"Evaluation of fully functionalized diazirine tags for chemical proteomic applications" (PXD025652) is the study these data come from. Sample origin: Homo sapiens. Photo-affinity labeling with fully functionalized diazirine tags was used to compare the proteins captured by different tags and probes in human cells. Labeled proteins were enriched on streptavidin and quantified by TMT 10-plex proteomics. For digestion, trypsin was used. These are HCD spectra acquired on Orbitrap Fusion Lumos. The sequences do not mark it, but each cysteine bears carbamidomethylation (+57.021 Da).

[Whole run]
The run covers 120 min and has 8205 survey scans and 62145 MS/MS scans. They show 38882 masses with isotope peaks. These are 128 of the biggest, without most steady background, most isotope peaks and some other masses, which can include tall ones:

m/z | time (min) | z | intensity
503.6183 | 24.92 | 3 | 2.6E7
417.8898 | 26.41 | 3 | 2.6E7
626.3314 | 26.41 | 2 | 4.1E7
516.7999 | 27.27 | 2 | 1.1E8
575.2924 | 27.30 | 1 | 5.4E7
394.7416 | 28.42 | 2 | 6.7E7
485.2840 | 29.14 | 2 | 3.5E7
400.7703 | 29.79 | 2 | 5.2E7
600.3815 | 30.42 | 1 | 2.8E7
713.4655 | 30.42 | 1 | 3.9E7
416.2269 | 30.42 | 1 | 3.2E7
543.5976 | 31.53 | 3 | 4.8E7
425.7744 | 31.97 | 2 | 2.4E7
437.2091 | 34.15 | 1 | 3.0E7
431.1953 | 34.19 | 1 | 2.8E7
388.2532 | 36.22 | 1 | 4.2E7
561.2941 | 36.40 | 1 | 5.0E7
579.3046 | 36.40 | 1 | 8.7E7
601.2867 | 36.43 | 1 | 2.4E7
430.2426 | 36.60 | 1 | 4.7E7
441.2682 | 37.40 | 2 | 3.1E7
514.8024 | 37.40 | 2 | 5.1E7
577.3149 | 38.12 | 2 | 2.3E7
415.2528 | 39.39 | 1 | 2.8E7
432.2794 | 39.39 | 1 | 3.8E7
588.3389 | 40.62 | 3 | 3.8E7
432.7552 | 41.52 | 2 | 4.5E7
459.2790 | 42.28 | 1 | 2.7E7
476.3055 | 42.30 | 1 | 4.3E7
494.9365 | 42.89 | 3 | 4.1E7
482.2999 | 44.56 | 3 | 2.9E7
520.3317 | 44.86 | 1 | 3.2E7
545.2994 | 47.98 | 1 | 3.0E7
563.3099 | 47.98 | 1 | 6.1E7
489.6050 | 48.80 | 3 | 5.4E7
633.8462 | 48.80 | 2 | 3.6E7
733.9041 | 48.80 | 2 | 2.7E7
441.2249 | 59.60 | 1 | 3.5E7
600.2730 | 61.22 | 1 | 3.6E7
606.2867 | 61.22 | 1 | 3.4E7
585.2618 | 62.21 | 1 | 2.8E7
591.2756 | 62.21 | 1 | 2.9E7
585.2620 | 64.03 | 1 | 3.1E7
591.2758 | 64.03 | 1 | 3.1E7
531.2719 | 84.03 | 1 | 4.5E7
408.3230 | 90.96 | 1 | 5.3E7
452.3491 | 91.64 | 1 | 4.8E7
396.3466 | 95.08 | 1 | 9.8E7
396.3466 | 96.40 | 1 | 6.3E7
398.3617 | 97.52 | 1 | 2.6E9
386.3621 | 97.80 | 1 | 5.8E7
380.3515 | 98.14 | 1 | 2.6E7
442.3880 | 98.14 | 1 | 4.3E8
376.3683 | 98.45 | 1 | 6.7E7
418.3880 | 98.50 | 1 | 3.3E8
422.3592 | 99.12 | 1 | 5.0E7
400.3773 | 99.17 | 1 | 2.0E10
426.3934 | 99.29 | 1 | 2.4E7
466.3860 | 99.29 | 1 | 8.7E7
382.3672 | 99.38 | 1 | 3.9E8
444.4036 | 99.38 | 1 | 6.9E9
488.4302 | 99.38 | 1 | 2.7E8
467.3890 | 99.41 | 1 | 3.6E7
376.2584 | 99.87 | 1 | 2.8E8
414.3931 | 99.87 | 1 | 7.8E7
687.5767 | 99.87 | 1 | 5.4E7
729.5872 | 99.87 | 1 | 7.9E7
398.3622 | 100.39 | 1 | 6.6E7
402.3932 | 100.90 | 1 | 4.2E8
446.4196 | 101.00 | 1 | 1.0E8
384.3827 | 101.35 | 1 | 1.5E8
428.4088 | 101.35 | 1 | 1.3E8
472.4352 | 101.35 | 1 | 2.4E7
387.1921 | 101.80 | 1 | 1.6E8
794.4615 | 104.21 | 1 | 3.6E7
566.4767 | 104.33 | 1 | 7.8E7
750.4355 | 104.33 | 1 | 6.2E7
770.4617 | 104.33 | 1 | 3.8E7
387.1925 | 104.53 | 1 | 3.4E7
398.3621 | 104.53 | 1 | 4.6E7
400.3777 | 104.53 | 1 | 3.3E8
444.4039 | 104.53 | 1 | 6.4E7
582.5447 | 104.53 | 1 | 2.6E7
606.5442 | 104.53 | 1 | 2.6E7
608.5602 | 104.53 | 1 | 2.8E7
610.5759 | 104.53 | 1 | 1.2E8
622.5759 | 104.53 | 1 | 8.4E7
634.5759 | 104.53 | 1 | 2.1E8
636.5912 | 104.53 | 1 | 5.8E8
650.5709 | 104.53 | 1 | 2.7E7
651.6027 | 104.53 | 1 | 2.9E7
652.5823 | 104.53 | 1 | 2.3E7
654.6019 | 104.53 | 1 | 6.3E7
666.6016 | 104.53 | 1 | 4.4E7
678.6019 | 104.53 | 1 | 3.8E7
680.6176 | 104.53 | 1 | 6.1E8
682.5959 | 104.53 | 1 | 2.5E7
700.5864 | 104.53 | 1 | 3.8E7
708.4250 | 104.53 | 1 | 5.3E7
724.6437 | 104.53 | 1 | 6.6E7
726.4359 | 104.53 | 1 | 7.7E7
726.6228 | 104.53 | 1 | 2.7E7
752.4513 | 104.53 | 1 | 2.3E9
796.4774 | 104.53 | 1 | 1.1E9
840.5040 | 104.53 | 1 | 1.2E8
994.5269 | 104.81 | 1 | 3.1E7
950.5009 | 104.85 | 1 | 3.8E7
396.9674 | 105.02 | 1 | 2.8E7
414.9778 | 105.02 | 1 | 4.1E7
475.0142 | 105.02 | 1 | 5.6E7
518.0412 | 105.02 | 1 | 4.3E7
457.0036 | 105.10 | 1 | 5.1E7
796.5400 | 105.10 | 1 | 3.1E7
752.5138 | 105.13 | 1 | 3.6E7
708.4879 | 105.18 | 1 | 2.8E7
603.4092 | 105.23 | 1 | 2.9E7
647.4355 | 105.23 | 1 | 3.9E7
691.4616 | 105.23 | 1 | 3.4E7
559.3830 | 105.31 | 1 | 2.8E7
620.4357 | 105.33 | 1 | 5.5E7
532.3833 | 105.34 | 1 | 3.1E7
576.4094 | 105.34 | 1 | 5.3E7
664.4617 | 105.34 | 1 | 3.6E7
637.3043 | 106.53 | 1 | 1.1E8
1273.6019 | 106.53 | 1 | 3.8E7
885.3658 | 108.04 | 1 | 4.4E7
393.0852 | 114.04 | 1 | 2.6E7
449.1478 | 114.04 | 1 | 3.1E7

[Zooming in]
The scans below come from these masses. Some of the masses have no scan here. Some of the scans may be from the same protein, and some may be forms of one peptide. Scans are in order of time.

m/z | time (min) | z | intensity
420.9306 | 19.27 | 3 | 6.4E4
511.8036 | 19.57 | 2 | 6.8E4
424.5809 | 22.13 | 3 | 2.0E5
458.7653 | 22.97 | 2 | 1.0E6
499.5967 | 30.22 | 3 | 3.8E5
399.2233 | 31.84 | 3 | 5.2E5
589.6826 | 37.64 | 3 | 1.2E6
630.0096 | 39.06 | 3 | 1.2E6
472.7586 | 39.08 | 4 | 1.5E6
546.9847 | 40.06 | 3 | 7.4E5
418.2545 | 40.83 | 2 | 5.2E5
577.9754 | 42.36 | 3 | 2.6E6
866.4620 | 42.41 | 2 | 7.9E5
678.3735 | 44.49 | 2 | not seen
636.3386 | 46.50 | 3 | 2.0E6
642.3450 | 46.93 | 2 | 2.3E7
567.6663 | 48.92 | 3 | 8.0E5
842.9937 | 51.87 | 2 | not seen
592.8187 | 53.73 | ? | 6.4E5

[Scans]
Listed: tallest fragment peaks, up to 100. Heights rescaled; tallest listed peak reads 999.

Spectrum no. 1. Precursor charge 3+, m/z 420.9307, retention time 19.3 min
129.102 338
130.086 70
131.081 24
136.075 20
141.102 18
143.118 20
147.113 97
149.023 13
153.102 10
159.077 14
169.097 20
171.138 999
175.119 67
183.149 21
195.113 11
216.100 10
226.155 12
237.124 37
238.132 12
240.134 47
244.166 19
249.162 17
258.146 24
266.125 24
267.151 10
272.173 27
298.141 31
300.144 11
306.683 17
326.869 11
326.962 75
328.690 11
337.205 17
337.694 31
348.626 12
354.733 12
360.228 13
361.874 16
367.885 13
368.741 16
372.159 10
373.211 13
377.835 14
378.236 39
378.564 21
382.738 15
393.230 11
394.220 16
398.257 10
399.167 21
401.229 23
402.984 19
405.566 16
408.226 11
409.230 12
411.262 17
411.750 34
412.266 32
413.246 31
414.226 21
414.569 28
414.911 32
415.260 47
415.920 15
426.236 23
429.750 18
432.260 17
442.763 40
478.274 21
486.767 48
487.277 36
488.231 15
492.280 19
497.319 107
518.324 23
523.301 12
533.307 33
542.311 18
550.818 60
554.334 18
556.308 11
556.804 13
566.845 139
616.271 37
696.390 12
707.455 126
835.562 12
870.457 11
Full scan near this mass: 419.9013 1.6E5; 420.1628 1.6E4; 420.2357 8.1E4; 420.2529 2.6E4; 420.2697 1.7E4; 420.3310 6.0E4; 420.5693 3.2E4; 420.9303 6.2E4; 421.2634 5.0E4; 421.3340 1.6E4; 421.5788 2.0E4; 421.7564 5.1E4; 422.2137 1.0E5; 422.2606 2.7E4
Peak labels: 175.119 y1, 226.155 b2, 249.162 y4^2, 272.173 y2, 378.236 y10^3, 382.738 b7^2, 408.226 b4-18, 415.260 parent-17^3, 426.236 b4, 497.319 y4, 518.324 y9^2, 554.334 b5, 566.845 y10^2, 707.455 y6, 835.562 y7
Suggested sequence: KPAEKPLPKPR
Assignment confidence: firm
Alternative assignments: n/a
Source protein: Hepatoma-derived growth factor-related protein 2 (HDGFL2, Q7Z4V5)

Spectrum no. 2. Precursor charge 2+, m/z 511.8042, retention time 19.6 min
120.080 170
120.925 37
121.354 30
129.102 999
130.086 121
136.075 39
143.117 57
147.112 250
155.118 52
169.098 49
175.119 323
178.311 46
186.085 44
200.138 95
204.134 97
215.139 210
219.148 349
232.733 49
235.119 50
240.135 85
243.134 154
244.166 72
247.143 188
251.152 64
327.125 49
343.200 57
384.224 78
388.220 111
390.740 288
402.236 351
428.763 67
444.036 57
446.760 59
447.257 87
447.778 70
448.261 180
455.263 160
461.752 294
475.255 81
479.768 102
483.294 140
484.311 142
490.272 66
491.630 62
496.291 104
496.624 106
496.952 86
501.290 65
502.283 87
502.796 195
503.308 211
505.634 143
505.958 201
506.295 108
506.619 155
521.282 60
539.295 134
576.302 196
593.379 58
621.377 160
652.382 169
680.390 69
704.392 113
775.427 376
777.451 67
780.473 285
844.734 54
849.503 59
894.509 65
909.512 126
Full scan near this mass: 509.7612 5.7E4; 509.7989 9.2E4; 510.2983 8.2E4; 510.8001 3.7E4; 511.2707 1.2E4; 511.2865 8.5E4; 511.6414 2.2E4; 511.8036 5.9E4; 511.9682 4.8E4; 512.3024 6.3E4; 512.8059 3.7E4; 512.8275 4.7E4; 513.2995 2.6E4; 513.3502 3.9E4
Peak labels: 129.102 y1-18, 130.086 y1-17, 147.112 y1, 204.134 y2, 215.139 a2, 243.134 b2, 384.224 y4-18, 390.740 y7^2, 402.236 y4, 455.263 y8^2, 484.311 b4, 502.796 parent-18^2, 521.282 y5-18, 539.295 y5, 593.379 a5, 621.377 b5, 652.382 y6, 780.473 y7, 909.512 y8
Suggested sequence: LEKIHPTGK
Assignment confidence: firm
Alternative assignments: n/a
Source protein: Replication protein A 14 kDa subunit (RPA3, P35244)

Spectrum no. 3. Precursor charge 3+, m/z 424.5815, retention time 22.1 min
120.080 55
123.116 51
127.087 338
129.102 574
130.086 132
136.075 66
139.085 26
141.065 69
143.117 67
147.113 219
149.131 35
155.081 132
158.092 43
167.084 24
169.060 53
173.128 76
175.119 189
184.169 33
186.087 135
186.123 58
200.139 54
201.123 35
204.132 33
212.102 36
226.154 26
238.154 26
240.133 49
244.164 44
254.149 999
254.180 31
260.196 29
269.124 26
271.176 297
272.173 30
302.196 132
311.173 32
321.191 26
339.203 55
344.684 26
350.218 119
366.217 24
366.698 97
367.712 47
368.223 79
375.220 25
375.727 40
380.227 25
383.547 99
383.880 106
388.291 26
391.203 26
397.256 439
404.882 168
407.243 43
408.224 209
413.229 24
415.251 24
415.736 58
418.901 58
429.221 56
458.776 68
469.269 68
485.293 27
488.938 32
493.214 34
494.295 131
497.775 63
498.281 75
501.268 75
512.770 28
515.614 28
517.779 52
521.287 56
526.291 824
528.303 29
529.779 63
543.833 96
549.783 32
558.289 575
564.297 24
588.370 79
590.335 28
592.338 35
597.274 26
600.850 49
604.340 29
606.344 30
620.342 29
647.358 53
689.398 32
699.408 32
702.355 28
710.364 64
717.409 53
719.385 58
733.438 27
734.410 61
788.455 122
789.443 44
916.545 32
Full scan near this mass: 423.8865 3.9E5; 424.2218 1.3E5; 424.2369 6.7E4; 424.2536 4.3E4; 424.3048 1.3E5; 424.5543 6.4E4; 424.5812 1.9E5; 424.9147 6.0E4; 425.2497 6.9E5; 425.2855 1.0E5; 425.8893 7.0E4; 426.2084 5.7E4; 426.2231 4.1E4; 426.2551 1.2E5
Peak labels: 129.102 y1-18, 130.086 y1-17, 147.113 y1, 158.092 a2, 169.060 b2-17, 186.087 b2, 260.196 y2, 388.291 y3, 418.901 parent-17^3, 458.776 y8^2, 485.293 y9-18^2, 494.295 y9^2, 543.833 y10^2, 588.370 y5, 592.338 y11-17^2, 600.850 y11^2, 699.408 y6-18, 717.409 y6, 788.455 y7, 916.545 y8
Suggested sequence: ANVAKAEAEKIK
Assignment confidence: firm
Alternative assignments: n/a
Source protein: Large ribosomal subunit protein bL12m (MRPL12, P52815)

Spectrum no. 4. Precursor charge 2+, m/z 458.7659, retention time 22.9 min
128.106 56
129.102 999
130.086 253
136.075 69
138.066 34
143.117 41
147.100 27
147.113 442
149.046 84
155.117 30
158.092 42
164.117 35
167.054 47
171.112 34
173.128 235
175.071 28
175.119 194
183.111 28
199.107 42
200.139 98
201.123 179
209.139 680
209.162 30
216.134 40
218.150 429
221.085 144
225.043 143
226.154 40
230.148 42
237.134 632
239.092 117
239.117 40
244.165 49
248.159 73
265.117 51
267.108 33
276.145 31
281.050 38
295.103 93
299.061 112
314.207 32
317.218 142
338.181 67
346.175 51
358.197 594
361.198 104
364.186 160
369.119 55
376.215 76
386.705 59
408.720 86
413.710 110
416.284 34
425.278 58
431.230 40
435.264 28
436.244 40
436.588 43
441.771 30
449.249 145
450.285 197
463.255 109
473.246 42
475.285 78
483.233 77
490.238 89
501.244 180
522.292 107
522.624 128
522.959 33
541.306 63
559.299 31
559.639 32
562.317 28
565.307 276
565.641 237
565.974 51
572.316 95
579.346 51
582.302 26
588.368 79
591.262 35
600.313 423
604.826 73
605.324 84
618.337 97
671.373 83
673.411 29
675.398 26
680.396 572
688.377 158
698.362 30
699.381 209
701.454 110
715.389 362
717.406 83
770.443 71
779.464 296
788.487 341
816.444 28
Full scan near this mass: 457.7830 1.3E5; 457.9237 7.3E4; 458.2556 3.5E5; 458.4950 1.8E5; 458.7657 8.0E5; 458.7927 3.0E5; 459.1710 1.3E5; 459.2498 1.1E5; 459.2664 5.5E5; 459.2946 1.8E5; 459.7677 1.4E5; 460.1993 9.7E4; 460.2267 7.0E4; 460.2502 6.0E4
Peak labels: 129.102 y1-18, 130.086 y1-17, 136.075 Imm-Y, 147.113 y1, 200.139 y2-18, 201.123 y2-17, 209.139 a2, 218.150 y2, 237.134 b2, 317.218 y3, 338.181 b3, 346.175 int. VTY-18, 364.186 int. VTY, 416.284 y4, 463.255 int. VTYV, 473.246 a4, 483.233 b4-18, 501.244 b4, 562.317 y5-17, 572.316 a5, 579.346 y5, 582.302 b5-18, 600.313 b5, 680.396 y6, 699.381 b6, 779.464 y7
Suggested sequence: HVTYVVAK
Assignment confidence: firm
Alternative assignments: n/a
Source protein: pre-rRNA 2'-O-ribose RNA methyltransferase FTSJ3 (FTSJ3, Q8IY81)
Probably mixed in: KSLLVQTK (2+, m/z 458.79): 216.134 b2, 248.159 y2, 376.215 y3, 475.285 y4, 588.368 y5, 701.454 y6, 788.487 y7

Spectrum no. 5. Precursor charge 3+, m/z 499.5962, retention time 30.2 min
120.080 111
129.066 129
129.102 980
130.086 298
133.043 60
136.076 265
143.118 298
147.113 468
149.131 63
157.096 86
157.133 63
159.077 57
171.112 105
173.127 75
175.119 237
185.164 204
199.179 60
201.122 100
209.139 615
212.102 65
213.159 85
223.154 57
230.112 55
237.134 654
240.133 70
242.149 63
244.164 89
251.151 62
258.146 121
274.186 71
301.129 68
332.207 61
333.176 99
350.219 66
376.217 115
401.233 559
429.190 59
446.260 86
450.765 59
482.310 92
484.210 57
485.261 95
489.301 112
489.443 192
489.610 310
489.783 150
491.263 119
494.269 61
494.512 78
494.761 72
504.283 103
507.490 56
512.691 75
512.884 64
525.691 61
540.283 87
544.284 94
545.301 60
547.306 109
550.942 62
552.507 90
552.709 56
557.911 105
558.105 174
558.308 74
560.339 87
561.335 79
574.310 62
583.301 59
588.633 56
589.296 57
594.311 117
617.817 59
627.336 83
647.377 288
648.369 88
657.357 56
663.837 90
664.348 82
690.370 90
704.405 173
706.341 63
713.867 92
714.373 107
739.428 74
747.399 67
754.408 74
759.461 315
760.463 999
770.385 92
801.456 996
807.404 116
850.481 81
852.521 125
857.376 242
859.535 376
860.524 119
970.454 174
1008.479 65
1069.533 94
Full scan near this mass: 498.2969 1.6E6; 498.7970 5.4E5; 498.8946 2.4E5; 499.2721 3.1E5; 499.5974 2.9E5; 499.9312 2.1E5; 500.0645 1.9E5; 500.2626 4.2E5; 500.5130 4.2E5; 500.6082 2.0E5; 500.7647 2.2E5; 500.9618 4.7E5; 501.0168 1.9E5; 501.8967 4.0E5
Peak labels: 129.102 y1-18, 130.086 y1-17, 133.043 Imm-C(cam), 136.076 Imm-Y, 143.118 a2, 147.113 y1, 171.112 b2, 258.146 y2-17, 376.217 y3, 489.301 y4, 560.339 y5, 561.335 b5, 647.377 y6, 663.837 y11^2, 690.370 b6, 807.404 y7, 1008.479 b9
Suggested sequence: AVKYVECSALTQK
Assignment confidence: firm
Alternative assignments: n/a
Source protein: Cell division control protein 42 homolog (CDC42, P60953)
Probably mixed in: HVLVTLGEK (2+, m/z 498.30): 237.134 b2, 333.176 y3, 350.219 b3, 446.260 y4, 547.306 y5, 759.461 y7

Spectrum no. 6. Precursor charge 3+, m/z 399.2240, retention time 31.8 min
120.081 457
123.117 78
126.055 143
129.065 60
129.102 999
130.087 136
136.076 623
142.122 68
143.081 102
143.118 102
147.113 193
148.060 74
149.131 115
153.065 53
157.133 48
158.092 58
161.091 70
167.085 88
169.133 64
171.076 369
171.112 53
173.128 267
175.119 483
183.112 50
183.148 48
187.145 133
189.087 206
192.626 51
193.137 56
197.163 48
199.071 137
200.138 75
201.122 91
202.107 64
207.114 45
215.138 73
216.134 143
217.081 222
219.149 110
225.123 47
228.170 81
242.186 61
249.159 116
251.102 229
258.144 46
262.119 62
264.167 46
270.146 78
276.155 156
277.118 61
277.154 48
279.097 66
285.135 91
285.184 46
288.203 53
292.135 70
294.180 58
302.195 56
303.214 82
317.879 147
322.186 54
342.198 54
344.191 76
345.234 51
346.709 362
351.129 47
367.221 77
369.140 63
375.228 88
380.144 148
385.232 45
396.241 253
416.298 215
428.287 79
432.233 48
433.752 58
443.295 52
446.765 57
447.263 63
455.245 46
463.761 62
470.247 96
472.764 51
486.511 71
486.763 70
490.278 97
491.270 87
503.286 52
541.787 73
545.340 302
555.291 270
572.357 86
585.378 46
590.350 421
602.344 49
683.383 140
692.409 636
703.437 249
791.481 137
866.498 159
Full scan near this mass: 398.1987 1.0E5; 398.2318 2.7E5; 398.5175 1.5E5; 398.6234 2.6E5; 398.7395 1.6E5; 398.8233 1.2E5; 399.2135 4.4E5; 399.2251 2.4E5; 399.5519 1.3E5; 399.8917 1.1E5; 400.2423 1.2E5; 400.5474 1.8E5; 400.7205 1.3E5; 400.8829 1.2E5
Peak labels: 136.076 Imm-Y, 148.060 y1, 187.145 a2, 215.138 b2, 258.144 y2-18, 276.155 y2, 375.228 y3, 433.752 y7^2, 491.270 y8^2, 541.787 y9^2, 590.350 y5, 703.437 y6, 866.498 y7
Suggested sequence: LTDYISKVKE
Assignment confidence: firm
Alternative assignments: n/a
Source protein: PRA1 family protein 3 (ARL6IP5, O75915)
Probably mixed in: ESSTVFELKR (3+, m/z 399.21): 175.119 y1, 217.081 b2, 303.214 y2, 416.298 y3, 545.340 y4, 692.409 y5, 791.481 y6

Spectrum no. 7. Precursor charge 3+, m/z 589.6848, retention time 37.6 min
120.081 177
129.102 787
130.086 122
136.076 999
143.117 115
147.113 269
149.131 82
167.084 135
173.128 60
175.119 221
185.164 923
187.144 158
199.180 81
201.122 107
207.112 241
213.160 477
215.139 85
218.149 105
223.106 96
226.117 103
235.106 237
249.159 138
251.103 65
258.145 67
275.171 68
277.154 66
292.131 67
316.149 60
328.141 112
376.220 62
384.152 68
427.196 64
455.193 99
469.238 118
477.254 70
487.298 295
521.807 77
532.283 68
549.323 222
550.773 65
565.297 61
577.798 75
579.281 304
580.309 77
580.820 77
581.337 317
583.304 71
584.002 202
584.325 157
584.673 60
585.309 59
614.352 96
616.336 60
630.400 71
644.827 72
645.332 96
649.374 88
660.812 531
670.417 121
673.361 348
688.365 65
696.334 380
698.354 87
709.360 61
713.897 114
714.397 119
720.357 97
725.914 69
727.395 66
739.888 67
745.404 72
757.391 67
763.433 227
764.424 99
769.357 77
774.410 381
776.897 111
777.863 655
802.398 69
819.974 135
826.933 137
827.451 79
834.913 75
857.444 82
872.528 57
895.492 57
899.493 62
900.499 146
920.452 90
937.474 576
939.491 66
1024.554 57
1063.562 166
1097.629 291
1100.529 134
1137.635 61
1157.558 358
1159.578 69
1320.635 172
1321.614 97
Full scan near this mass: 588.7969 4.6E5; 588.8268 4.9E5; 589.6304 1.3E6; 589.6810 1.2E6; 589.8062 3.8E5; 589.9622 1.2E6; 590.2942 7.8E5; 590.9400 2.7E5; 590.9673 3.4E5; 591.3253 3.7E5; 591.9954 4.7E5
Peak labels: 129.102 y1-18, 130.086 y1-17, 147.113 y1, 201.122 y2-17, 218.149 y2, 549.323 y10^2, 584.002 parent-17^3, 630.400 y6, 649.374 y12^2, 670.417 b6, 713.897 y13^2, 714.397 y13^2+i, 725.914 b13^2, 763.433 y14^2, 819.974 y15^2, 872.528 y8, 1024.554 b9, 1097.629 y10, 1137.635 b10
Suggested sequence: KLVESLPQEIKANVAK
Assignment confidence: good
Alternative assignments: n/a
Source protein: Large ribosomal subunit protein bL12m (MRPL12, P52815)
Probably mixed in: VLYAYGYYTGEPSKR (3+, m/z 589.63): 175.119 y1, 213.160 b2, 376.220 b3, 487.298 y4, 616.336 y5, 673.361 y6, 774.410 y7, 937.474 y8, 1100.529 y9, 1157.558 y10

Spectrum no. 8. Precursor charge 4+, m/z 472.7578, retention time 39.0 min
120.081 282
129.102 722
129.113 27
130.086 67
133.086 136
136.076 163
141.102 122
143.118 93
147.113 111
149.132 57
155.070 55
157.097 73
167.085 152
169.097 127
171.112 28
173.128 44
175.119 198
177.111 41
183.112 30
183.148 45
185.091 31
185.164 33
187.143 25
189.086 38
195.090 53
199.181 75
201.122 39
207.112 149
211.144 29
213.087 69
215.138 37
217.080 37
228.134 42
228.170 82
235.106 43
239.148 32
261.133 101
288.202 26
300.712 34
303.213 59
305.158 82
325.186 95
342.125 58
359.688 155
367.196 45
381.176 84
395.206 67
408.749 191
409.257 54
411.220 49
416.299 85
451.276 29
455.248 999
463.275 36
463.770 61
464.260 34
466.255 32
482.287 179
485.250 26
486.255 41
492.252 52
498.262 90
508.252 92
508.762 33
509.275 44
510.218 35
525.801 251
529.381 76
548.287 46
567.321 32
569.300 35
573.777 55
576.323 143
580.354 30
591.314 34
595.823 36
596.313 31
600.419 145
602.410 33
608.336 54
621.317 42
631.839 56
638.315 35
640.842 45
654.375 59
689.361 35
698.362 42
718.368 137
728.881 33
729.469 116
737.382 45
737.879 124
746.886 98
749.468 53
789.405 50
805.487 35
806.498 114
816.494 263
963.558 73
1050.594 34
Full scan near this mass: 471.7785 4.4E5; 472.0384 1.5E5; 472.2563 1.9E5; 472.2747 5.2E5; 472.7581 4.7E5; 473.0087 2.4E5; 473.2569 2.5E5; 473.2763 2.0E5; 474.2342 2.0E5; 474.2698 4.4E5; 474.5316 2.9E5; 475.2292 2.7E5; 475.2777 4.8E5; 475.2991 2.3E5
Peak labels: 120.081 Imm-F, 129.113 Imm-R, 175.119 y1, 211.144 b2-17, 228.170 b2, 300.712 y5^2, 303.213 y2, 381.176 int. PAPD, 408.749 y7^2, 416.299 y3, 482.287 y8^2, 498.262 y13^3, 510.218 int. PAPDE, 525.801 y9^2, 529.381 y4, 567.321 y10-18^2, 576.323 y10^2, 591.314 b6-17, 600.419 y5, 608.336 b6, 631.839 y11-18^2, 640.842 y11^2, 689.361 y12-18^2, 698.362 y12^2, 729.469 y6, 737.382 b7, 737.879 y13-18^2, 746.886 y13^2, 816.494 y7, 963.558 y8, 1050.594 y9
Suggested sequence: VKPAPDETSFSEALLKR
Assignment confidence: firm
Alternative assignments: n/a
Source protein: Interleukin enhancer-binding factor 2 (ILF2, Q12905)

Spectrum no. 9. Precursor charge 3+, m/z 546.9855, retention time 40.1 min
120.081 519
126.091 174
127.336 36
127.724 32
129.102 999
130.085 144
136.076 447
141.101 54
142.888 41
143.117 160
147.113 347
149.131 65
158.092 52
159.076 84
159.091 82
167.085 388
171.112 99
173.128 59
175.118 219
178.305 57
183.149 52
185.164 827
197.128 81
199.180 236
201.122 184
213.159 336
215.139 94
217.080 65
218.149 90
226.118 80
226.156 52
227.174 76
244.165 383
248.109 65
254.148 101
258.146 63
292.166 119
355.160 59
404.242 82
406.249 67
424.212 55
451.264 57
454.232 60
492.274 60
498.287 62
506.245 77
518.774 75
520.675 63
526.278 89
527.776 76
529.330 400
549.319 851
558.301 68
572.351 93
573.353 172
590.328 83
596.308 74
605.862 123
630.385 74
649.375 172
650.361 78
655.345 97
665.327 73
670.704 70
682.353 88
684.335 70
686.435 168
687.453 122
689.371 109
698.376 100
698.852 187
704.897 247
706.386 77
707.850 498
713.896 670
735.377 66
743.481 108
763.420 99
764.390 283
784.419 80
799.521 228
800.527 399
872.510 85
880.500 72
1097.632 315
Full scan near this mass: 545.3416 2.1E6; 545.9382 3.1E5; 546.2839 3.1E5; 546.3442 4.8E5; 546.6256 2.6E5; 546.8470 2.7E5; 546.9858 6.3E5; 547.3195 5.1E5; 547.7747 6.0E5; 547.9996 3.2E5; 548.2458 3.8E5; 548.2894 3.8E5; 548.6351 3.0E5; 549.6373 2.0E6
Relative to scan 7, the neutral mass is about 128.10 Da lighter. Shared peaks include that scan's y2, y6, y8, y10, y10^2, y12^2, y13^2 and y14^2.
Peak labels: 129.102 y1-18, 130.085 y1-17, 147.113 y1, 185.164 a2, 201.122 y2-17, 213.159 b2, 218.149 y2, 355.160 int. PQE, 492.274 y9-17^2, 549.319 y10^2, 605.862 y11^2, 630.385 y6, 649.375 y12^2, 704.897 y13-18^2, 713.896 y13^2, 743.481 y7, 763.420 y14^2, 872.510 y8, 1097.632 y10
Suggested sequence: LVESLPQEIKANVAK
Assignment confidence: firm
Alternative assignments: n/a
Source protein: Large ribosomal subunit protein bL12m (MRPL12, P52815)

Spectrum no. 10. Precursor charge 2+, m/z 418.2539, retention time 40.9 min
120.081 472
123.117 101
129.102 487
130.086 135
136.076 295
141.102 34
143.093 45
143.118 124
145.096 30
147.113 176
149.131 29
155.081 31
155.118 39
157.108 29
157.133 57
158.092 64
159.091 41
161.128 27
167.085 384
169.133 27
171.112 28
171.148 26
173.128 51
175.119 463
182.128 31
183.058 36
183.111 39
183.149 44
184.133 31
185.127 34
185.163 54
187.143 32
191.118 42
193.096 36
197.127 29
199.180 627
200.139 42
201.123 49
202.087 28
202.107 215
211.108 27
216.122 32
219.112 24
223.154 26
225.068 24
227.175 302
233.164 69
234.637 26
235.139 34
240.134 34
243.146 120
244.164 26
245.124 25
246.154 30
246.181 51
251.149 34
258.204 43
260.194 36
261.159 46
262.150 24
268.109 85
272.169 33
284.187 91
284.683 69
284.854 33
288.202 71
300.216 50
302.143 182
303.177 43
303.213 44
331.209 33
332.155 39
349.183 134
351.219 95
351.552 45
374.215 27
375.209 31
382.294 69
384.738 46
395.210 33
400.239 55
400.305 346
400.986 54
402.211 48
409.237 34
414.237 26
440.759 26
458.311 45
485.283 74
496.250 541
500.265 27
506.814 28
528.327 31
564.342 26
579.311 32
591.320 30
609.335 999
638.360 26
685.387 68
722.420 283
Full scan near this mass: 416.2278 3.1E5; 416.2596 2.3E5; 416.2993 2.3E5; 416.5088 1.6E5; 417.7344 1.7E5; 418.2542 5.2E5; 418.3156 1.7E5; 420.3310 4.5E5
Peak labels: 120.081 Imm-F, 157.108 y1-18, 158.092 y1-17, 175.119 y1, 199.180 a2, 227.175 b2, 233.164 int. IF-28, 245.124 y2-17, 261.159 int. IF, 262.150 y2, 332.155 y3-17, 349.183 y3, 496.250 y4, 591.320 y5-18, 609.335 y5, 722.420 y6
Suggested sequence: ILIFSSR
Assignment confidence: good
Alternative assignments: n/a
Source protein: Ribosome biogenesis protein BRX1 homolog (BRIX1, Q8TDN6)

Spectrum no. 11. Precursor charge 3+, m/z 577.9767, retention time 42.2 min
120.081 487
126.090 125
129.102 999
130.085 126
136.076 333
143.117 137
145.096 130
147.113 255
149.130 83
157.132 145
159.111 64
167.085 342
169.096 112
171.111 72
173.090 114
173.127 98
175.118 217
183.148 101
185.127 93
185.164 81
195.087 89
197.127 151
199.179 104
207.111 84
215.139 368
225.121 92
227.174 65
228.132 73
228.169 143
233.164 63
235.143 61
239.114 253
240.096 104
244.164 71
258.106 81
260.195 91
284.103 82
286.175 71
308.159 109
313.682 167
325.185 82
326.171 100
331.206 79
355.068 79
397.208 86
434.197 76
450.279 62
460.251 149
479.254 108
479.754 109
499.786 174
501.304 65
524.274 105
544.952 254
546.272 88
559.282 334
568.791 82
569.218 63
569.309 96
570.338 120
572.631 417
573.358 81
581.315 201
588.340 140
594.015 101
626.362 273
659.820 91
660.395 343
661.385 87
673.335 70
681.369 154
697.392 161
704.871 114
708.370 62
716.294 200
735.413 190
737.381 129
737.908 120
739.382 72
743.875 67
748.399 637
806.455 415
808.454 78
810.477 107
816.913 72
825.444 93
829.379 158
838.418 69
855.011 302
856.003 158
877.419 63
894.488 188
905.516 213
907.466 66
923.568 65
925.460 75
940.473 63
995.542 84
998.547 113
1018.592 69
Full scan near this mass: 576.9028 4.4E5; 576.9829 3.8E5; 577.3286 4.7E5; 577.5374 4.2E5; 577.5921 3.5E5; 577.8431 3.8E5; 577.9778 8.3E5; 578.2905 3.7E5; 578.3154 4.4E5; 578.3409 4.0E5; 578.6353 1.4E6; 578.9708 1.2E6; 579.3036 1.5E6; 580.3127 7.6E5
Against scan 8, the neutral mass is about 156.09 Da lighter. Recurring here: scan 8's b2 and b7. Shifted by that mass: that scan's y7 to 660.395 (y6 here), y9 to 894.488 (y8 here).
Peak labels: 120.081 Imm-F, 129.102 y1-18, 130.085 y1-17, 147.113 y1, 228.169 b2, 260.195 y2, 544.952 y15^3, 573.358 y5, 659.820 y12-18^2, 660.395 y6, 737.381 b7, 743.875 y14-18^2, 816.913 y15^2, 838.418 b8, 894.488 y8, 925.460 b9, 995.542 y9
Suggested sequence: VKPAPDETSFSEALLK
Assignment confidence: firm
Alternative assignments: n/a
Source protein: Interleukin enhancer-binding factor 2 (ILF2, Q12905)
Probably mixed in: THSDQFLVAFKEVGR (3+, m/z 578.63): 175.118 y1, 239.114 b2, 331.206 y3, 460.251 y4, 588.340 y5, 716.294 b6, 735.413 y6, 829.379 b7, 905.516 y8, 1018.592 y9

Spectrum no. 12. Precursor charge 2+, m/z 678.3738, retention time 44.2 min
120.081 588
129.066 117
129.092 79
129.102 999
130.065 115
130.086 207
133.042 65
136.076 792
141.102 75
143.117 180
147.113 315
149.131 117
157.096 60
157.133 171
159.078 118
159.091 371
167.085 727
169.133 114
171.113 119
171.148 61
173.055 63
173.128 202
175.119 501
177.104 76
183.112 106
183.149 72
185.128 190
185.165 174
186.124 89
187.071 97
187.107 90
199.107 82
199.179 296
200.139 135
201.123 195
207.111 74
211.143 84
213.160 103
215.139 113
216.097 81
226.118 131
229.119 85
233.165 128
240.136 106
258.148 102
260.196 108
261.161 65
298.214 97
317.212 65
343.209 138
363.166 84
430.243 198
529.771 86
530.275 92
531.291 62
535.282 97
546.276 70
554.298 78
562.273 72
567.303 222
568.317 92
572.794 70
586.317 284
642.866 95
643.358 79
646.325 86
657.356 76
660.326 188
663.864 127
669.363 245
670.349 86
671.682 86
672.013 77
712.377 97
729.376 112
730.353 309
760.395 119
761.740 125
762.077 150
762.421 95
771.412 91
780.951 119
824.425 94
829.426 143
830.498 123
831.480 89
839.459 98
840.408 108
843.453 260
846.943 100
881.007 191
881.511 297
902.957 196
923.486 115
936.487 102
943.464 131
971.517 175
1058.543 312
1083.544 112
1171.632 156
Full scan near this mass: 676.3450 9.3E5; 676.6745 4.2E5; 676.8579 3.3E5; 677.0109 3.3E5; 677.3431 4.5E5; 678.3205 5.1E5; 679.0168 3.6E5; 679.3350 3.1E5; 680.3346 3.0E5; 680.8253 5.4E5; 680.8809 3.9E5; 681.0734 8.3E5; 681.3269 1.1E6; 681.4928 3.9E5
Peak labels: 136.076 Imm-Y, 157.133 a2, 175.119 y1, 185.128 b2, 298.214 b3, 343.209 y3, 430.243 y4, 529.771 y9^2, 530.275 y9^2+i, 567.303 y5, 586.317 y10^2, 642.866 y11^2, 669.363 parent-18^2, 730.353 y6, 843.453 y7, 971.517 y8, 1058.543 y9, 1171.632 y10
Suggested sequence: ALLSQLYHSPAR
Assignment confidence: firm
Alternative assignments: n/a
Source protein: ELAV-like protein 1 (ELAVL1, Q15717)

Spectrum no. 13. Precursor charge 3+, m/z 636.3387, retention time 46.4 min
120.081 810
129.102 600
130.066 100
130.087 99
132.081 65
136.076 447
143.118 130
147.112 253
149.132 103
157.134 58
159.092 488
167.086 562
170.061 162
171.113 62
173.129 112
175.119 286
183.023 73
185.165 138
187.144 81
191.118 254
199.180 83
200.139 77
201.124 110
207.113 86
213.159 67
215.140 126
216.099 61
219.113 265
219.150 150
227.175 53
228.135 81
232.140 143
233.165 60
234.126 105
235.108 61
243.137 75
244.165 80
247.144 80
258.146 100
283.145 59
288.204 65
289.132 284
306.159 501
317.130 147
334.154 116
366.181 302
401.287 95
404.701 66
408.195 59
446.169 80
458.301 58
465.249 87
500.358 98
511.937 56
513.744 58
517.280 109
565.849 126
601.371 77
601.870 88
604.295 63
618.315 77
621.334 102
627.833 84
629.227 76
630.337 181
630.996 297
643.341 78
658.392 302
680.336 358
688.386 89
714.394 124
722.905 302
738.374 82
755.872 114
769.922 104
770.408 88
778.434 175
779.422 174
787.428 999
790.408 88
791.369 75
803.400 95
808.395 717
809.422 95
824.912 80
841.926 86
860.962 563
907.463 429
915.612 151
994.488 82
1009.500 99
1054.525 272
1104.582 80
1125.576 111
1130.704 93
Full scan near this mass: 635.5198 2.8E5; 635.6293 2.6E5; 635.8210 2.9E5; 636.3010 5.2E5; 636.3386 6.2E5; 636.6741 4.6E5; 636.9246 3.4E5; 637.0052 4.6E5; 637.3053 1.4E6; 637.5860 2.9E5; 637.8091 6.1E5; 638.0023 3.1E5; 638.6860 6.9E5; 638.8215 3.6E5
Peak labels: 120.081 Imm-F, 159.092 Imm-W, 175.119 y1, 288.204 y2, 306.159 a2, 334.154 b2, 401.287 y3, 458.301 y8^2, 500.358 y4, 565.849 y10^2, 601.371 y11^2, 601.870 y11^2+i, 630.337 parent-18^3, 658.392 y12^2, 714.394 y13-17^2, 722.905 y13^2, 778.434 y14-18^2, 787.428 y14^2, 860.962 y15^2, 915.612 y8, 1130.704 y10
Suggested sequence: WFEENASQSTVKVLIR
Assignment confidence: firm
Alternative assignments: n/a
Source protein: Interleukin enhancer-binding factor 2 (ILF2, Q12905)

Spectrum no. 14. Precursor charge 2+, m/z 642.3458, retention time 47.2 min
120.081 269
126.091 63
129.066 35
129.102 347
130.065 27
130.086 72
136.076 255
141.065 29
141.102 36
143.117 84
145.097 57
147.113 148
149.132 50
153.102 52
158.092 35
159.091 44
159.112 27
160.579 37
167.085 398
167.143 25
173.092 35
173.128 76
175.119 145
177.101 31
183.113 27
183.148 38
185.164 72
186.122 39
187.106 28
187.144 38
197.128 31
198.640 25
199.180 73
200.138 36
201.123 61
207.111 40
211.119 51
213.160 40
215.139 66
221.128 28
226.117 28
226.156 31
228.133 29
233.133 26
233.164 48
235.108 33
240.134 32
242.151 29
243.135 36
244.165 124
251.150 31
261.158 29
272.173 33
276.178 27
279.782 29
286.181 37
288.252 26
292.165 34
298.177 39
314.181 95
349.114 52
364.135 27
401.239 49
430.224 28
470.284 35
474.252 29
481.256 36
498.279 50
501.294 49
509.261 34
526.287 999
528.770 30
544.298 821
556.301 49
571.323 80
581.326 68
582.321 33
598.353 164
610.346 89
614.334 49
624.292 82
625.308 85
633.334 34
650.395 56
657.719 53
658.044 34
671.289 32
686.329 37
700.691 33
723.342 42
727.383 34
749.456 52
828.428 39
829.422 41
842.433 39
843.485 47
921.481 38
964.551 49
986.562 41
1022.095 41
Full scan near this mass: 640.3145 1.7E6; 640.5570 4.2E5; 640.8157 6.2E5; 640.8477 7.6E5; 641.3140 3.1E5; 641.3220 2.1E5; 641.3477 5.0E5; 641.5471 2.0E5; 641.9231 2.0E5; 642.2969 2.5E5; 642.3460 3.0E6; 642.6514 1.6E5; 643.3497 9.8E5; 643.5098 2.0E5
Peak labels: 129.102 y1-18, 130.086 y1-17, 147.113 y1, 183.113 b2-17, 200.138 b2, 226.156 y2-18, 244.165 y2, 581.326 y5-17, 598.353 y5, 633.334 parent-18^2, 686.329 b6, 842.433 y7
Suggested sequence: KALEDEKPEPK
Assignment confidence: good
Alternative assignments: n/a
Source protein: Centrosomal protein of 78 kDa (CEP78, Q5JTW2)

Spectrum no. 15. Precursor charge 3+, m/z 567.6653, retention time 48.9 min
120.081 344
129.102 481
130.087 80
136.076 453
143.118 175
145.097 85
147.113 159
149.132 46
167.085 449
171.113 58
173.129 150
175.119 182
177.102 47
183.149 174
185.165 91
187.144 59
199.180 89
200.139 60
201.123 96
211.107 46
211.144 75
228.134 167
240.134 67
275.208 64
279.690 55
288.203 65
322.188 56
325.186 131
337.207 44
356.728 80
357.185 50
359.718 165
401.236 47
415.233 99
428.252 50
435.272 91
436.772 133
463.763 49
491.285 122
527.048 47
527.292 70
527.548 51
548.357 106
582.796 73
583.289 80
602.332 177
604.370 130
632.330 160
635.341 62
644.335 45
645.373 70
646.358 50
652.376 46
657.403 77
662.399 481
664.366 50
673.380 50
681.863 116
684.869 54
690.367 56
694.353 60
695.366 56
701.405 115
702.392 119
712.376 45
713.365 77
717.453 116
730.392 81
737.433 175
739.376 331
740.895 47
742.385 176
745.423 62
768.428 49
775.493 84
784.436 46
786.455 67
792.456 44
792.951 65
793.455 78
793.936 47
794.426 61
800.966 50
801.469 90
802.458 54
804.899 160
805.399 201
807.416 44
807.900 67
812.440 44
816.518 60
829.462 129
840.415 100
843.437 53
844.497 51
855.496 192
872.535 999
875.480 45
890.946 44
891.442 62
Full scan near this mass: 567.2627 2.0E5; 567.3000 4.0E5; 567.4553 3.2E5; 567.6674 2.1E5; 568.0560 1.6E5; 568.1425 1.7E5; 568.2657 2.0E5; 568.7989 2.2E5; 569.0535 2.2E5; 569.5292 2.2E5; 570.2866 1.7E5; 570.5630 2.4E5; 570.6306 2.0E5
Peak labels: 120.081 Imm-F, 175.119 y1, 200.139 a2, 211.107 b2-17, 228.134 b2, 322.188 y2, 325.186 int. VQP, 415.233 b7^2, 428.252 y7-17^2, 435.272 y3, 436.772 y7^2, 463.763 b8^2, 548.357 y4, 602.332 b5, 645.373 y5-17, 662.399 y5, 673.380 y11^2, 701.405 b6, 737.433 y12^2, 775.493 y6, 792.951 y13-17^2, 793.455 y13-17^2+i, 801.469 y13^2, 812.440 b7-17, 829.462 b7, 872.535 y7
Suggested sequence: VQKVM[+15.9949]VQPINLIFR
Assignment confidence: firm
Alternative assignments: n/a
Source protein: Small nuclear ribonucleoprotein E (SNRPE, P62304)

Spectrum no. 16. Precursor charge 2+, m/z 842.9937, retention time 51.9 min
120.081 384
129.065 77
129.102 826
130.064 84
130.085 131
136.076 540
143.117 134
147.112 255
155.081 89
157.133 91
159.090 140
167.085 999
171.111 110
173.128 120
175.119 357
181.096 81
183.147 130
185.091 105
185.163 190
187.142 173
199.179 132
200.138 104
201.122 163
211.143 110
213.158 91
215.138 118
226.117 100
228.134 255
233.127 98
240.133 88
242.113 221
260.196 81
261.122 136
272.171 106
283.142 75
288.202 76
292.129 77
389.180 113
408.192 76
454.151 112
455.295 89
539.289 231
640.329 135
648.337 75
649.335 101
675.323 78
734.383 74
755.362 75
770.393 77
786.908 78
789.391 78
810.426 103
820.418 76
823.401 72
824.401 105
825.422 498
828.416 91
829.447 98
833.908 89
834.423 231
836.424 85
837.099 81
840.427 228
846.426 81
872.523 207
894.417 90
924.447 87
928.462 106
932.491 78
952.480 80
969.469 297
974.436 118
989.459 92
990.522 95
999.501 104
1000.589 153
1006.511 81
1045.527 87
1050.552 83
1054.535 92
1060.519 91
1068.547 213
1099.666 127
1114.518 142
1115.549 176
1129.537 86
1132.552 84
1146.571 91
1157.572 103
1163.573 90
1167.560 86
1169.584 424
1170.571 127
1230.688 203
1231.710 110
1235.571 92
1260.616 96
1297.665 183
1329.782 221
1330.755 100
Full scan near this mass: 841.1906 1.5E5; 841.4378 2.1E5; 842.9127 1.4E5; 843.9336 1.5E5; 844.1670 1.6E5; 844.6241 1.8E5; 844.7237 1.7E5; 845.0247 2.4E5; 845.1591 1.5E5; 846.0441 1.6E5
Relative to scan 15, this peptide measures about 16.00 Da lighter. The peaks in common include scan 15's b2, y1 and y7.
Peak labels: 120.081 Imm-F, 175.119 y1, 200.138 a2, 228.134 b2, 455.295 b4, 872.523 y7, 1000.589 y8, 1099.666 y9, 1230.688 y10, 1329.782 y11
Suggested sequence: VQKVMVQPINLIFR
Assignment confidence: good
Alternative assignments: n/a
Source protein: Small nuclear ribonucleoprotein E (SNRPE, P62304)

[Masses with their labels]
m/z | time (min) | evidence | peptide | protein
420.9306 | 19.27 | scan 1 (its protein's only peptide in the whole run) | KPAEKPLPKPR | HDGFL2 (rests on one peptide)
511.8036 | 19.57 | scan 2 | LEKIHPTGK | RPA3
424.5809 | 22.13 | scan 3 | ANVAKAEAEKIK | MRPL12
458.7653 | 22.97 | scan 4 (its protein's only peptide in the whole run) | HVTYVVAK | FTSJ3 (rests on one peptide)
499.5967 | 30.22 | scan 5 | AVKYVECSALTQK | CDC42
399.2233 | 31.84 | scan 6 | LTDYISKVKE | ARL6IP5
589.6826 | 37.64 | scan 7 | KLVESLPQEIKANVAK | MRPL12
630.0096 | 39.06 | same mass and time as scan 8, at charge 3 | VKPAPDETSFSEALLKR | ILF2
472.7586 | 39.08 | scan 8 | VKPAPDETSFSEALLKR | ILF2
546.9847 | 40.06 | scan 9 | LVESLPQEIKANVAK | MRPL12
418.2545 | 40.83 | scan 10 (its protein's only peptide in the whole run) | ILIFSSR | BRIX1 (rests on one peptide)
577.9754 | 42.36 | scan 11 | VKPAPDETSFSEALLK | ILF2
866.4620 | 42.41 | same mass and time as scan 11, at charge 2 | VKPAPDETSFSEALLK | ILF2
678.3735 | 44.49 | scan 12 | ALLSQLYHSPAR | ELAVL1
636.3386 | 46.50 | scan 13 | WFEENASQSTVKVLIR | ILF2
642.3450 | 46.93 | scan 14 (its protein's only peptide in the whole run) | KALEDEKPEPK | CEP78 (rests on one peptide)
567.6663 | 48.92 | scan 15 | VQKVM[+15.9949]VQPINLIFR | SNRPE
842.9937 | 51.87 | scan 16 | VQKVMVQPINLIFR | SNRPE
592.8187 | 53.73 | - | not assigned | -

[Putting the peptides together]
- Scans 3, 7 and 9: 3 peptides of Large ribosomal subunit protein bL12m (MRPL12, P52815). These scans cover residues 163-185 of its 198 residues.
- Scans 8, 11 and 13: 3 peptides of Interleukin enhancer-binding factor 2 (ILF2, Q12905). These scans cover residues 44-60 and 210-225 of its 390 residues.